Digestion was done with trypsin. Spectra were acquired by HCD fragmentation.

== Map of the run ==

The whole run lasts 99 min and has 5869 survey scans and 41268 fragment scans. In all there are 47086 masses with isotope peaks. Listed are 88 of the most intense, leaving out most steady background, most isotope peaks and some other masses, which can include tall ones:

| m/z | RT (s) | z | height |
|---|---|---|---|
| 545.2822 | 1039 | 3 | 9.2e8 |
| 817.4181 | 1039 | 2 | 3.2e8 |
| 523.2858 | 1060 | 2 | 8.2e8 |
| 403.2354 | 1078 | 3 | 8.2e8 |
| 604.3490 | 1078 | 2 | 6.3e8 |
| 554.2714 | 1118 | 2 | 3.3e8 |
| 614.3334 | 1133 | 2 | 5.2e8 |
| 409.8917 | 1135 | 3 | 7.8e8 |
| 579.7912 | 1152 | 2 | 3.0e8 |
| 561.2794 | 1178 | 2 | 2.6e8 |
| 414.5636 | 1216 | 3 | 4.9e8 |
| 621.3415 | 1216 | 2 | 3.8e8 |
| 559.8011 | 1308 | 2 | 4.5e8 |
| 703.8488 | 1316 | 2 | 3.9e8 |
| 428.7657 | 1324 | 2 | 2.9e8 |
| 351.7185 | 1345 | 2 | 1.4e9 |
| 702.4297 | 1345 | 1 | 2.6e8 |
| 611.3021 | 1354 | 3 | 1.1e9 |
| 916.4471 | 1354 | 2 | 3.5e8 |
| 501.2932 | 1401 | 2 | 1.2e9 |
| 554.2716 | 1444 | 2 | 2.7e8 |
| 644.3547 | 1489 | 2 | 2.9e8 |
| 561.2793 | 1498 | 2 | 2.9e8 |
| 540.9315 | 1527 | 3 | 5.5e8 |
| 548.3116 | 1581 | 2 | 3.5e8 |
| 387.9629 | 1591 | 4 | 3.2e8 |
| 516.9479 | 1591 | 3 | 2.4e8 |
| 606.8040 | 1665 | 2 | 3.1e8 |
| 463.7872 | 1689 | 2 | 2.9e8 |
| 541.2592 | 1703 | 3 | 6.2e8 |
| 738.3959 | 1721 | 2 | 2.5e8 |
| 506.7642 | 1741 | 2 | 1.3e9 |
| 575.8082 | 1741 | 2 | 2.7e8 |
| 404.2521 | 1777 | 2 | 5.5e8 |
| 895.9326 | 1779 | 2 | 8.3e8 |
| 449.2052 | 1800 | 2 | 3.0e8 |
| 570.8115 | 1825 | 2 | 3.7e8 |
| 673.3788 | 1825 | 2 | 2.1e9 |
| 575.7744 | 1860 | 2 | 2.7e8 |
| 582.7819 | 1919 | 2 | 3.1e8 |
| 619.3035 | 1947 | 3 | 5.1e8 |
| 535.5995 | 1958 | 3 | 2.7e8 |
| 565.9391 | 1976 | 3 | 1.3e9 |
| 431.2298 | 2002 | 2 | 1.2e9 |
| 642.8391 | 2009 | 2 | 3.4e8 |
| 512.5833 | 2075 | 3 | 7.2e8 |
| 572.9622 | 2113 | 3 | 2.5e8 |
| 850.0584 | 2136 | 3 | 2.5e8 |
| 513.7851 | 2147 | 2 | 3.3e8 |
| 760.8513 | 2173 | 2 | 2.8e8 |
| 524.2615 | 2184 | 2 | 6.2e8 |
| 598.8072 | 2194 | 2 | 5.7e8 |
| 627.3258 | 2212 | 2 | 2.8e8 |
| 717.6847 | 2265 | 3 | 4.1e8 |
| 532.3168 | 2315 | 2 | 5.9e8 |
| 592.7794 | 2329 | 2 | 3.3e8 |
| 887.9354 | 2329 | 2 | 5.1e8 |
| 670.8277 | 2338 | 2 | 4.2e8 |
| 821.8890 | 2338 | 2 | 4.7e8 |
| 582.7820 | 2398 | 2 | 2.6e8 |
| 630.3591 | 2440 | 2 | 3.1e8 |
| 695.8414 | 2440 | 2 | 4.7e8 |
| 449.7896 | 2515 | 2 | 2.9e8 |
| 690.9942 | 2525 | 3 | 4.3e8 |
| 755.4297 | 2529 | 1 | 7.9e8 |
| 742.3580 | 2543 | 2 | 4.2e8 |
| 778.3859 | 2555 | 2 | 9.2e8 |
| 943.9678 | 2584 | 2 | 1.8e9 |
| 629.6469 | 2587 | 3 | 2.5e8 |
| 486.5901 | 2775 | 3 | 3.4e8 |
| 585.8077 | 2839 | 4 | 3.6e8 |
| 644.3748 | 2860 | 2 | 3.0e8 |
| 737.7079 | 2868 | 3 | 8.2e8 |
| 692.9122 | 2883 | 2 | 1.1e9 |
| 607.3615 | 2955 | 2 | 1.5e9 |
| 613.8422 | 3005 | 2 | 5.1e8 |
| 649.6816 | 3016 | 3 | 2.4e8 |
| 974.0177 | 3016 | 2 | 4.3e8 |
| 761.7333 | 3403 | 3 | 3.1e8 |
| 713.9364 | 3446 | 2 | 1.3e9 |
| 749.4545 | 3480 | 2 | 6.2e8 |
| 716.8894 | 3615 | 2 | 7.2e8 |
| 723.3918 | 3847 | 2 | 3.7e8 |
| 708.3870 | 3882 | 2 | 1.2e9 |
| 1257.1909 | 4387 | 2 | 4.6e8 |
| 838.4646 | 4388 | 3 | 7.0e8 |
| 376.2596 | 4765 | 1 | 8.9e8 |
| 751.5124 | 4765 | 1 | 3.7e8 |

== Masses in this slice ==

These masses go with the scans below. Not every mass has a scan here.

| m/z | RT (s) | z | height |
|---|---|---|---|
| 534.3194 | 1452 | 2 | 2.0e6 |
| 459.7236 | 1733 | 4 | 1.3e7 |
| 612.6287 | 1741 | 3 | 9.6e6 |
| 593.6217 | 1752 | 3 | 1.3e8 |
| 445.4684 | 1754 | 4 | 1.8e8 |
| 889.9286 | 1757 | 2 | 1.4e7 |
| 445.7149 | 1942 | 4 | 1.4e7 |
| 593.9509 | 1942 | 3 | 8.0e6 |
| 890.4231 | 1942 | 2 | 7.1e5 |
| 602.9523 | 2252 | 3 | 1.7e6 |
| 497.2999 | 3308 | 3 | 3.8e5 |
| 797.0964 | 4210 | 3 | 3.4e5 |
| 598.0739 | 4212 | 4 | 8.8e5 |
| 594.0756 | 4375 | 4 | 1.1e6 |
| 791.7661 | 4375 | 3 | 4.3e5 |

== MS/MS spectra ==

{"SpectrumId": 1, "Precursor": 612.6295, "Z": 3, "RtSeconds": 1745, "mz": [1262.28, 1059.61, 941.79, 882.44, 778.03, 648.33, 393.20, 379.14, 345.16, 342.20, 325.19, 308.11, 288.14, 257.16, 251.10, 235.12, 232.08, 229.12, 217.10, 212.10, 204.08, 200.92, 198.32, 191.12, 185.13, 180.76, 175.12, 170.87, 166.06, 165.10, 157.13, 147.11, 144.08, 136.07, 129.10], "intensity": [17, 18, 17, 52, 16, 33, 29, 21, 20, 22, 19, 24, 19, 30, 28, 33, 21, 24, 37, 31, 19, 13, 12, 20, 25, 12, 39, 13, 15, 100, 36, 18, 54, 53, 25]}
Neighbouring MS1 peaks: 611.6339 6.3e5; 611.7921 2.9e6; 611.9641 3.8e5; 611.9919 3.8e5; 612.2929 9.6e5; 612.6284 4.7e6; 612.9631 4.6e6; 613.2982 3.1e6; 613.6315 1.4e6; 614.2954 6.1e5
Fragment assignments:
136.07: immonium Y
882.44: y7
648.33: y5
393.20: y6^2
129.10: y1-H2O
308.11: b2
342.20: internal-LID
379.14: b3
345.16: internal-C[+57.0215]AL
147.11: y1
Candidate peptides:
1. FC[+57.0215]ALIDYAPHSNK[+57.0215]DK	0.30
2. FC[+57.0215]ALIDYAPHSNKD[+57.0215]K	0.05

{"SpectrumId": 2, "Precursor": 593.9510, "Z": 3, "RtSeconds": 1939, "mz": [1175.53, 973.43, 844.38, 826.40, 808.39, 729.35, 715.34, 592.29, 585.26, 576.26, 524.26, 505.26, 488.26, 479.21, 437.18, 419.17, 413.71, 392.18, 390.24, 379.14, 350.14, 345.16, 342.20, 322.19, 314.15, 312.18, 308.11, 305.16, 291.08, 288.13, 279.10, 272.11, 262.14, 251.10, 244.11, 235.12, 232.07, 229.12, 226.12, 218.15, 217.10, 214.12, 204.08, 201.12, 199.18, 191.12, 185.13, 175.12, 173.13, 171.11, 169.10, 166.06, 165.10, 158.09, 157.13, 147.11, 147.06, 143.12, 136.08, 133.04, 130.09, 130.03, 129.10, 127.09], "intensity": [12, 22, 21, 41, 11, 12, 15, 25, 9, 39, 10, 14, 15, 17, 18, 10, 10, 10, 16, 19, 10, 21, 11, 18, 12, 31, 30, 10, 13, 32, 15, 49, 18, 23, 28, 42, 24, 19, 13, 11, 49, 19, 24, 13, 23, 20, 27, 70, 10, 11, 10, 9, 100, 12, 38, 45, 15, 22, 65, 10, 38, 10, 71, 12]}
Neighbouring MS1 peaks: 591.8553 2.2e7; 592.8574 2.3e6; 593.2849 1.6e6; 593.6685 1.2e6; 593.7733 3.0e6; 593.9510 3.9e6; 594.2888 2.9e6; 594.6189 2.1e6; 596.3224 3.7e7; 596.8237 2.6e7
Fragment assignments:
129.10: y1-H2O
136.08: immonium Y
147.11: y1
826.40: y7
130.09: y1-NH3
288.13: y5-NH3^2
308.11: b2
592.29: y5
345.16: internal-C[+57.0215]AL
379.14: b3
437.18: internal-PHSN[+0.9840]
262.14: y2
390.24: y3
505.26: y4
1175.53: y10
729.35: y6
342.20: internal-LID
808.39: y7-H2O
392.18: internal-IDY
133.04: immonium C(cam)
413.71: y7^2
350.14: internal-DYA
Candidate peptides:
1. FC[+57.0215]ALIDYAPHSN[+0.9840]KDK	0.99

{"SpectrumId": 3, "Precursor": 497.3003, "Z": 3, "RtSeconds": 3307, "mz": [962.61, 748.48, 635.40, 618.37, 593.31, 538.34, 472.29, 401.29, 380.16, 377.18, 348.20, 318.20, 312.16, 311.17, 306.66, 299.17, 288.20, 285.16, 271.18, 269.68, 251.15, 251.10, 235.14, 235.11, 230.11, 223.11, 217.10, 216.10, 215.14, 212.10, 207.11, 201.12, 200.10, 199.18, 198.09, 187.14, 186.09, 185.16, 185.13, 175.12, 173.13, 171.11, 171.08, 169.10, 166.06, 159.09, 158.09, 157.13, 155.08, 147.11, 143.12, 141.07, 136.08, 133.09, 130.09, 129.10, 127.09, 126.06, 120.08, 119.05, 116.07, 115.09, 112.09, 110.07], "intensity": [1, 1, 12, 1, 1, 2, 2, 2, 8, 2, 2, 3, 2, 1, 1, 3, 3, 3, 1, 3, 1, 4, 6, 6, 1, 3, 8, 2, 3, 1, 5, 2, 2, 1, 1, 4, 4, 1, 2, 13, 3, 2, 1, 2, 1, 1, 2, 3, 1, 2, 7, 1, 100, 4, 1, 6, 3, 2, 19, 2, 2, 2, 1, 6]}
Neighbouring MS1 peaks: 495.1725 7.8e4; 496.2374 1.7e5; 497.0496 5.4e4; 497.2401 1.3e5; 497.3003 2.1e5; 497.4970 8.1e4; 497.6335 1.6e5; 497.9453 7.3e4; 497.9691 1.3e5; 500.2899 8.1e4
Fragment assignments:
175.12: y1
635.40: y5
110.07: immonium H
318.20: y5^2
288.20: y2
269.68: y4^2
158.09: y1-NH3
401.29: y3
538.34: y4
216.10: b2
748.48: y6
112.09: immonium R-NH3
311.17: b3-H2O
271.18: y2-NH3
618.37: y5-NH3
962.61: y8
198.09: b2-H2O
Candidate peptides:
1. QSLAQTLIPHILR	0.99

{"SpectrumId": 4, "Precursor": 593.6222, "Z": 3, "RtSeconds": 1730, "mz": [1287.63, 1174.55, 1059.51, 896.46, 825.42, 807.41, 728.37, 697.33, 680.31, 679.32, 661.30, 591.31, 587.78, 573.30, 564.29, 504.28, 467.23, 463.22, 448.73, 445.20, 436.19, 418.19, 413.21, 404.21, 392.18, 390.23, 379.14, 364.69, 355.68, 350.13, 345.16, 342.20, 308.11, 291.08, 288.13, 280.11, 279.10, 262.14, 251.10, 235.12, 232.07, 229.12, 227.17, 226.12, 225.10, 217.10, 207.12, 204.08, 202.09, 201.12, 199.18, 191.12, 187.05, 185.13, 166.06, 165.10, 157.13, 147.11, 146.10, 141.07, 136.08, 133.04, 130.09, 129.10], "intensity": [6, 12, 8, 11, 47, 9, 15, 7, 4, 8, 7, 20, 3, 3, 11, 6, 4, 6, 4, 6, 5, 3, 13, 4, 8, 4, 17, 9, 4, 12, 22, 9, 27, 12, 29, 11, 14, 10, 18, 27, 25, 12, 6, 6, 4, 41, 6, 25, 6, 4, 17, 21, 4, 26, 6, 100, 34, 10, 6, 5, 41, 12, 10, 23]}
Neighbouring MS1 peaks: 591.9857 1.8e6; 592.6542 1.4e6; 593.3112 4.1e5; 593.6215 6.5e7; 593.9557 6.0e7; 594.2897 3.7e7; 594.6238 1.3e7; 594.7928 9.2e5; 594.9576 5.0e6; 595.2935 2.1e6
Relative to scan 2, this peptide measures about 0.99 Da lighter. Recurring here: scan 2's b2, b3, y1, y2 and y3. Shifted by that mass, divided by the ion's charge: scan 2's y4 to 504.28, y5 to 591.31, y6 to 728.37, y7 to 825.42, y7^2 to 413.21.
Fragment assignments:
825.42: y7
136.08: immonium Y
308.11: b2
129.10: y1-H2O
345.16: internal-C[+57.0215]AL
591.31: y5
379.14: b3
728.37: y6
413.21: y7^2
1174.55: y10
133.04: immonium C(cam)
350.13: internal-DYA
896.46: y8
564.29: internal-PHSNK
280.11: a2
147.11: y1
262.14: y2
130.09: y1-NH3
807.41: y7-H2O
342.20: internal-LID
364.69: y6^2
1059.51: y9
392.18: internal-IDY
679.32: internal-PHSNKD
463.22: internal-IDYA
445.20: internal-SNKD
504.28: y4
1287.63: y11
436.19: internal-PHSN
355.68: y6-H2O^2
467.23: internal-HSNK
448.73: y8^2
404.21: y7-H2O^2
390.23: y3
587.78: y10^2
573.30: y5-H2O
Candidate peptides:
1. FC[+57.0215]ALIDYAPHSNKDK	0.99

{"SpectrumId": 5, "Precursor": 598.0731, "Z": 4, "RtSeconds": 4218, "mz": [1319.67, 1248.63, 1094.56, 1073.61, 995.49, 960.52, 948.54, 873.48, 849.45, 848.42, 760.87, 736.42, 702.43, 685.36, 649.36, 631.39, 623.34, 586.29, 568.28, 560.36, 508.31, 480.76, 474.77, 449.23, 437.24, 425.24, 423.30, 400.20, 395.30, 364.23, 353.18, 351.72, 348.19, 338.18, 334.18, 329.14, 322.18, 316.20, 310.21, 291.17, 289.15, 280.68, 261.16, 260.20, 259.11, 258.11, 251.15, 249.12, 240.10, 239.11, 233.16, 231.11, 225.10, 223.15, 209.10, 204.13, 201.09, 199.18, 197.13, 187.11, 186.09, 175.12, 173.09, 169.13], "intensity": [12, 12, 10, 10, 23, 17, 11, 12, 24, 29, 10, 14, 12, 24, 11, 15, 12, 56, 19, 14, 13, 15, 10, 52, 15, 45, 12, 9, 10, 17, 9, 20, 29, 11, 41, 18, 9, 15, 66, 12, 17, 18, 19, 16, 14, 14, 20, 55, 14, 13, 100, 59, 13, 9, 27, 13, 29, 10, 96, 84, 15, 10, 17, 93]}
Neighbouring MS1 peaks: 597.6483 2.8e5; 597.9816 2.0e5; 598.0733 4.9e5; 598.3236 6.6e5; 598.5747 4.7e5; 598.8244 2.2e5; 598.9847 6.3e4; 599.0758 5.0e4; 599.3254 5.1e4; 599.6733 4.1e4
Fragment assignments:
187.11: b2
310.21: internal-LPV
586.29: y6
449.23: y5
334.18: b3
348.19: y4
848.42: y8
685.36: y7
995.49: y9
568.28: y6-H2O
364.23: internal-LLH
631.39: internal-PVLLHA
560.36: internal-PVLLH
204.13: y2
1319.67: y13-CH4SO
291.17: y3
1248.63: y12-CH4SO
423.30: internal-LPVL
338.18: internal-VHT
1094.56: y10
760.87: y14^2
400.20: internal-YVH
322.18: internal-LHA
Candidate peptides:
1. SVFLPVLLHAAM[+15.9949]VFYVHTGSGK	0.90
2. SVFLPVLLH[+15.9949]AAMVFYVHTGSGK	0.05

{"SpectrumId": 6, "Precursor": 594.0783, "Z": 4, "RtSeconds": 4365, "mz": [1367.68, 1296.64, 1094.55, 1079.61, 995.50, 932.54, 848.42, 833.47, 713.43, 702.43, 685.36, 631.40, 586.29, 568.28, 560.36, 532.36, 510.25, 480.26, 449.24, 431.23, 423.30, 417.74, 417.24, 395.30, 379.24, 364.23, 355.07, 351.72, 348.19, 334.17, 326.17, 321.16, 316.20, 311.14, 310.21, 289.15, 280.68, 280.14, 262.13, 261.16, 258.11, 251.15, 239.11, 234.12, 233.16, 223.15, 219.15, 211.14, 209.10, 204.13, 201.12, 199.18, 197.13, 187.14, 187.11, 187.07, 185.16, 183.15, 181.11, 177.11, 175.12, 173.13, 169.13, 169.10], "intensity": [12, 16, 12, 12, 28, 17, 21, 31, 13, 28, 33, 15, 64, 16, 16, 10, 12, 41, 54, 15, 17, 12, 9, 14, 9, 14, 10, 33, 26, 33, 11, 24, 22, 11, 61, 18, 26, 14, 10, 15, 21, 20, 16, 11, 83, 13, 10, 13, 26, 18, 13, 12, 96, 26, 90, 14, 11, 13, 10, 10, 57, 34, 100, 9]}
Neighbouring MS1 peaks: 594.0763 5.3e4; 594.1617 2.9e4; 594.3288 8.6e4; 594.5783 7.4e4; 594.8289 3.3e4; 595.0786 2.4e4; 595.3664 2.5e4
Compared with scan 5, the neutral mass is about 15.98 Da lighter. Shared peaks include that scan's y2, y4, y5, y6, y7, y8, y9 and y10.
Fragment assignments:
187.11: b2
586.29: y6
310.21: internal-LPV
449.24: y5
334.17: b3
685.36: y7
995.50: y9
348.19: y4
848.42: y8
204.13: y2
423.30: internal-LPVL
560.36: internal-PVLLH
1296.64: y12
568.28: y6-H2O
431.23: y5-H2O
364.23: internal-LLH
280.14: internal-HAA
1094.55: y10
1367.68: y13
169.10: b2-H2O
Candidate peptides:
1. SVFLPVLLHAAMVFYVHTGSGK	0.90

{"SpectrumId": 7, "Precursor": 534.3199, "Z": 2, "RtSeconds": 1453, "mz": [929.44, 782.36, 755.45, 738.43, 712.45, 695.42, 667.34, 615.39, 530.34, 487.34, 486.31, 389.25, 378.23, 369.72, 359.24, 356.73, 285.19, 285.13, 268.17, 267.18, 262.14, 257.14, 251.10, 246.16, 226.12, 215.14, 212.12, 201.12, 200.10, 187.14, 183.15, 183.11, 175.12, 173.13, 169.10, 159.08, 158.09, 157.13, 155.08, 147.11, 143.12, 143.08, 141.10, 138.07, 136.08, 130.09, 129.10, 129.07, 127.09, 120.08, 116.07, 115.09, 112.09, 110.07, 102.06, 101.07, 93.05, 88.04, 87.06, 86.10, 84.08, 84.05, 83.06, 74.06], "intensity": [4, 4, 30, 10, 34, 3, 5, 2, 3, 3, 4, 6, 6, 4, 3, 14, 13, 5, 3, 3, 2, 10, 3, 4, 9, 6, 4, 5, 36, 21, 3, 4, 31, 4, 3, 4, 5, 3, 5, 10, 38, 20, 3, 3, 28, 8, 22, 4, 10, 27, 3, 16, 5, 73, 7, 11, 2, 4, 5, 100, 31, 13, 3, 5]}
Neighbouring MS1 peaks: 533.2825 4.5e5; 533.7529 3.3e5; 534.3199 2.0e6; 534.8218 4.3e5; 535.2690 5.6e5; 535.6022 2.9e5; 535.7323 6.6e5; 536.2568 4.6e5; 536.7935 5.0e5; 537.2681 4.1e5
Fragment assignments:
86.10: immonium L/I
200.10: b3
175.12: y1
755.45: y6
143.08: b2
115.09: a2
84.05: immonium Q-NH3
101.07: immonium Q
738.43: y6-NH3
378.23: y6^2
158.09: y1-NH3
112.09: immonium R-NH3
369.72: y6-NH3^2
246.16: y2
530.34: y4
268.17: internal-GIP
359.24: y3
Candidate peptides:
1. AAGIPQK[+43.0058]LAR	0.55

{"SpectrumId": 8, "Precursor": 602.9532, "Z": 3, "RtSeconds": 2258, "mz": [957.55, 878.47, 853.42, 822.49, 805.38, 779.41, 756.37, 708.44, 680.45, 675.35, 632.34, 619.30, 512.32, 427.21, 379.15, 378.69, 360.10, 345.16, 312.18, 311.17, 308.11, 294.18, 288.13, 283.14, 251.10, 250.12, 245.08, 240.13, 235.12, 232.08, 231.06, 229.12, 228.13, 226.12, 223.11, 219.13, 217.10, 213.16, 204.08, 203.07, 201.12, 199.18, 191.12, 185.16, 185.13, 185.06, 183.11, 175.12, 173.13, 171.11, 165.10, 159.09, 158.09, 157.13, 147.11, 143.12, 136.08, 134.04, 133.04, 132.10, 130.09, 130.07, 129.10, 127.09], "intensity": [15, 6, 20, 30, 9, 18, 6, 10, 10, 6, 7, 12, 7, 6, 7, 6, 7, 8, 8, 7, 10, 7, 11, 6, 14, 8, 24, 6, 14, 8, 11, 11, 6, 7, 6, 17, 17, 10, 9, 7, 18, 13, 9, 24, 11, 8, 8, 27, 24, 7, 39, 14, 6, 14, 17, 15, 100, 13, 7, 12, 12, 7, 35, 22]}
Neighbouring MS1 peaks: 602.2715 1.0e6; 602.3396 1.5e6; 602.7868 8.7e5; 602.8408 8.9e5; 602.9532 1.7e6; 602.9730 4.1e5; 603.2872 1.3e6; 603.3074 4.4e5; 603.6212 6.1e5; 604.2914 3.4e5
Fragment assignments:
136.08: immonium Y
129.10: y1-H2O
853.42: y7
147.11: y1
130.09: y1-NH3
619.30: y5
308.11: b2
345.16: internal-C[+57.0215]AL
133.04: immonium C(cam)
379.15: b3
378.69: y6^2
756.37: y6
427.21: y7^2
Candidate peptides:
1. FC[+57.0215]ALIDYAPHSNK[+27.9949]DK	0.25
2. FC[+57.0215]ALIDYAPHS[+27.9949]NKDK	0.10

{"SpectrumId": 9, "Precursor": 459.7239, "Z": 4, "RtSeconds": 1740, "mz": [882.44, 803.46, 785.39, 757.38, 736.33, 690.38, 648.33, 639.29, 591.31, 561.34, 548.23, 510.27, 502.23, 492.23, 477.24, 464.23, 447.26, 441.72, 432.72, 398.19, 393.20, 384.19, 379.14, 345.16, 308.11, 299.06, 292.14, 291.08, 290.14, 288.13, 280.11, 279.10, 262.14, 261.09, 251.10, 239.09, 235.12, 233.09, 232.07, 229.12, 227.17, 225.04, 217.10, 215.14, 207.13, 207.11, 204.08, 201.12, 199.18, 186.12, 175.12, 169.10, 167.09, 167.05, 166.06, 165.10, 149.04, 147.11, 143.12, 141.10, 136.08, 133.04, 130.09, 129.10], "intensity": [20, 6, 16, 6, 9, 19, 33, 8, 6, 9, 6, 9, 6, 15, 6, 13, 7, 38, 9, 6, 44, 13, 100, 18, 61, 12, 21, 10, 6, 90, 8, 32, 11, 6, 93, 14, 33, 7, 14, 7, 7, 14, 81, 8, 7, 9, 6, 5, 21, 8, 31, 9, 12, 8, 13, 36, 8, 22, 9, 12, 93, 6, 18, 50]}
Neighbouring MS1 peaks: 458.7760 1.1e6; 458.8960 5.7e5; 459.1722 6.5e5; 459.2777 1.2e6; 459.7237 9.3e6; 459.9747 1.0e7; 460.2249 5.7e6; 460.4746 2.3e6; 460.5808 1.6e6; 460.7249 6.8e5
Against scan 4, this peptide measures about 57.02 Da heavier. The peaks in common include that scan's b2, b3, y1 and y2. Shifted by that mass, divided by the ion's charge: that scan's y3 to 447.26, y5 to 648.33, y6 to 785.39, y6^2 to 393.20, y7 to 882.44.
Fragment assignments:
379.14: b3
136.08: immonium Y
308.11: b2
129.10: y1-H2O
393.20: y6^2
441.72: y7^2
648.33: y5
147.11: y1
882.44: y7
345.16: internal-C[+57.0215]AL
130.09: y1-NH3
785.39: y6
492.23: b4
464.23: a4
384.19: y6-H2O^2
262.14: y2
432.72: y7-H2O^2
736.33: internal-PHSNK[+57.0215]D
510.27: y13^3
280.11: a2
447.26: y3
133.04: immonium C(cam)
477.24: y8^2
502.23: internal-SNK[+57.0215]D
Candidate peptides:
1. FC[+57.0215]ALIDYAPHSNK[+57.0215]DK	0.70

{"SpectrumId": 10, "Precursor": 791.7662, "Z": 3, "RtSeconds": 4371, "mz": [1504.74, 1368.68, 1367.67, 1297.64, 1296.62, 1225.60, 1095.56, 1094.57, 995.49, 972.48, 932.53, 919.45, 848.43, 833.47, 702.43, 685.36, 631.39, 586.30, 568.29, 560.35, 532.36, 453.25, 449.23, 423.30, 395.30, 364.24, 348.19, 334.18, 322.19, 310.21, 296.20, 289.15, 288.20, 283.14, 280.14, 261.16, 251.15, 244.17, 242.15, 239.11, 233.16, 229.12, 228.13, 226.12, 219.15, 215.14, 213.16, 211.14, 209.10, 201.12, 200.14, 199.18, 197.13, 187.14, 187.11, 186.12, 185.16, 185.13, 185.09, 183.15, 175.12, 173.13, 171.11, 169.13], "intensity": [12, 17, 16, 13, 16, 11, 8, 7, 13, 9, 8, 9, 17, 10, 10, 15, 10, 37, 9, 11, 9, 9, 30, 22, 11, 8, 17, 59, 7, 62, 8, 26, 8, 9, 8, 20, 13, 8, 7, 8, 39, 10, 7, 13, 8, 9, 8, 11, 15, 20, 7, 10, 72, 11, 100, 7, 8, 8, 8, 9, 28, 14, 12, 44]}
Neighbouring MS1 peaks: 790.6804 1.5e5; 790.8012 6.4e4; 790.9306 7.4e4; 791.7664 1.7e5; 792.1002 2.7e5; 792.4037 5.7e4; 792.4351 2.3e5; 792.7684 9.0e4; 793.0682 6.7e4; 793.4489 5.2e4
The same neutral mass as scan 6, at another charge and at about the same time. The peaks in common include scan 6's y5, y6, y7, y8, y9, y10, y12 and y13.
Fragment assignments:
187.11: b2
310.21: internal-LPV
334.18: b3
586.30: y6
449.23: y5
423.30: internal-LPVL
848.43: y8
348.19: y4
1368.68: y13+i
1296.62: y12
1367.67: y13
685.36: y7
995.49: y9
1504.74: y14
560.35: internal-PVLLH
1225.60: y11
631.39: internal-PVLLHA
568.29: y6-H2O
280.14: internal-HAA
364.24: internal-LLH
1094.57: y10
322.19: internal-LHA
186.12: y2-H2O
Candidate peptides:
1. SVFLPVLLHAAMVFYVHTGSGK	0.99

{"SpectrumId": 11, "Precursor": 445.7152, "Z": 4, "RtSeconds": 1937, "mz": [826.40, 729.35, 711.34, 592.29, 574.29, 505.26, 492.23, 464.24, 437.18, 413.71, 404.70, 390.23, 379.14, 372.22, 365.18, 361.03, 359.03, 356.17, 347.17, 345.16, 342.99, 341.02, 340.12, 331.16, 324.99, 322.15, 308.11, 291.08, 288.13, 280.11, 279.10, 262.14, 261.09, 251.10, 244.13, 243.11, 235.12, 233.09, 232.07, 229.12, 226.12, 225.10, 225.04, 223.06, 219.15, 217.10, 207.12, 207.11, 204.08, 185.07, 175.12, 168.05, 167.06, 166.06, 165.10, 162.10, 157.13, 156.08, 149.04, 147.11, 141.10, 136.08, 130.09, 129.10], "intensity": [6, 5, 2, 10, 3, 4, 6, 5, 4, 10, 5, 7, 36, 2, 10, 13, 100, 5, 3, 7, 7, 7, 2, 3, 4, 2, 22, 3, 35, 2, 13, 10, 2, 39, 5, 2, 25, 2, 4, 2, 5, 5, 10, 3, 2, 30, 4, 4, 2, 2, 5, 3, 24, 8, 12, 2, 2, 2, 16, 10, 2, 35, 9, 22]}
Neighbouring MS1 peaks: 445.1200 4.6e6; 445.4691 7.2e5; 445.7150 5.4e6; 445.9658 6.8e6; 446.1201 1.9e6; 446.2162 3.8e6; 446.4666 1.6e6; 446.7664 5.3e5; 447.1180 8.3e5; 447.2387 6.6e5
Same neutral mass as scan 2, at another charge and at about the same time. The peaks in common include that scan's y1, y2, y3, y4, y5, y6, y7 and y7^2.
Fragment assignments:
379.14: b3
288.13: y5-NH3^2
136.08: immonium Y
308.11: b2
129.10: y1-H2O
592.29: y5
365.18: y6^2
413.71: y7^2
147.11: y1
262.14: y2
130.09: y1-NH3
345.16: internal-C[+57.0215]AL
390.23: y3
826.40: y7
492.23: b4
356.17: y6-H2O^2
729.35: y6
244.13: y2-H2O
404.70: y7-H2O^2
505.26: y4
437.18: internal-PHSN[+0.9840]
574.29: y5-H2O
331.16: internal-SN[+0.9840]K
340.12: internal-HSN[+0.9840]
372.22: y3-H2O
711.34: y6-H2O
322.15: internal-PHS
Candidate peptides:
1. FC[+57.0215]ALIDYAPHSN[+0.9840]KDK	0.99

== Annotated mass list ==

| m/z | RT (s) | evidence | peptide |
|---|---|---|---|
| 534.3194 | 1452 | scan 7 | AAGIPQK[+43.0058]LAR (uncertain) |
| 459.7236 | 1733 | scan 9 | FC[+57.0215]ALIDYAPHSNK[+57.0215]DK (uncertain) |
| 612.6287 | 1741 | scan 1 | FC[+57.0215]ALIDYAPHSNK[+57.0215]DK (only a guess) |
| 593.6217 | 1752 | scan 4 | FC[+57.0215]ALIDYAPHSNKDK |
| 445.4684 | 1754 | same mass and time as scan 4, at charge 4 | FC[+57.0215]ALIDYAPHSNKDK |
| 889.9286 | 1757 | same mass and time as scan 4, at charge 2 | FC[+57.0215]ALIDYAPHSNKDK |
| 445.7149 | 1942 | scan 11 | FC[+57.0215]ALIDYAPHSN[+0.9840]KDK |
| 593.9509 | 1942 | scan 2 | FC[+57.0215]ALIDYAPHSN[+0.9840]KDK |
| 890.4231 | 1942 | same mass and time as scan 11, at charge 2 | FC[+57.0215]ALIDYAPHSN[+0.9840]KDK |
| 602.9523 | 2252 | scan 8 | FC[+57.0215]ALIDYAPHSNK[+27.9949]DK (only a guess) |
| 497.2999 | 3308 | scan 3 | QSLAQTLIPHILR |
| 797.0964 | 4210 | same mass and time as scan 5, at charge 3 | SVFLPVLLHAAM[+15.9949]VFYVHTGSGK (site uncertain) |
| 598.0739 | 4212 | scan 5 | SVFLPVLLHAAM[+15.9949]VFYVHTGSGK (site uncertain) |
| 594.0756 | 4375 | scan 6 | SVFLPVLLHAAMVFYVHTGSGK |
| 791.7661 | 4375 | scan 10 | SVFLPVLLHAAMVFYVHTGSGK |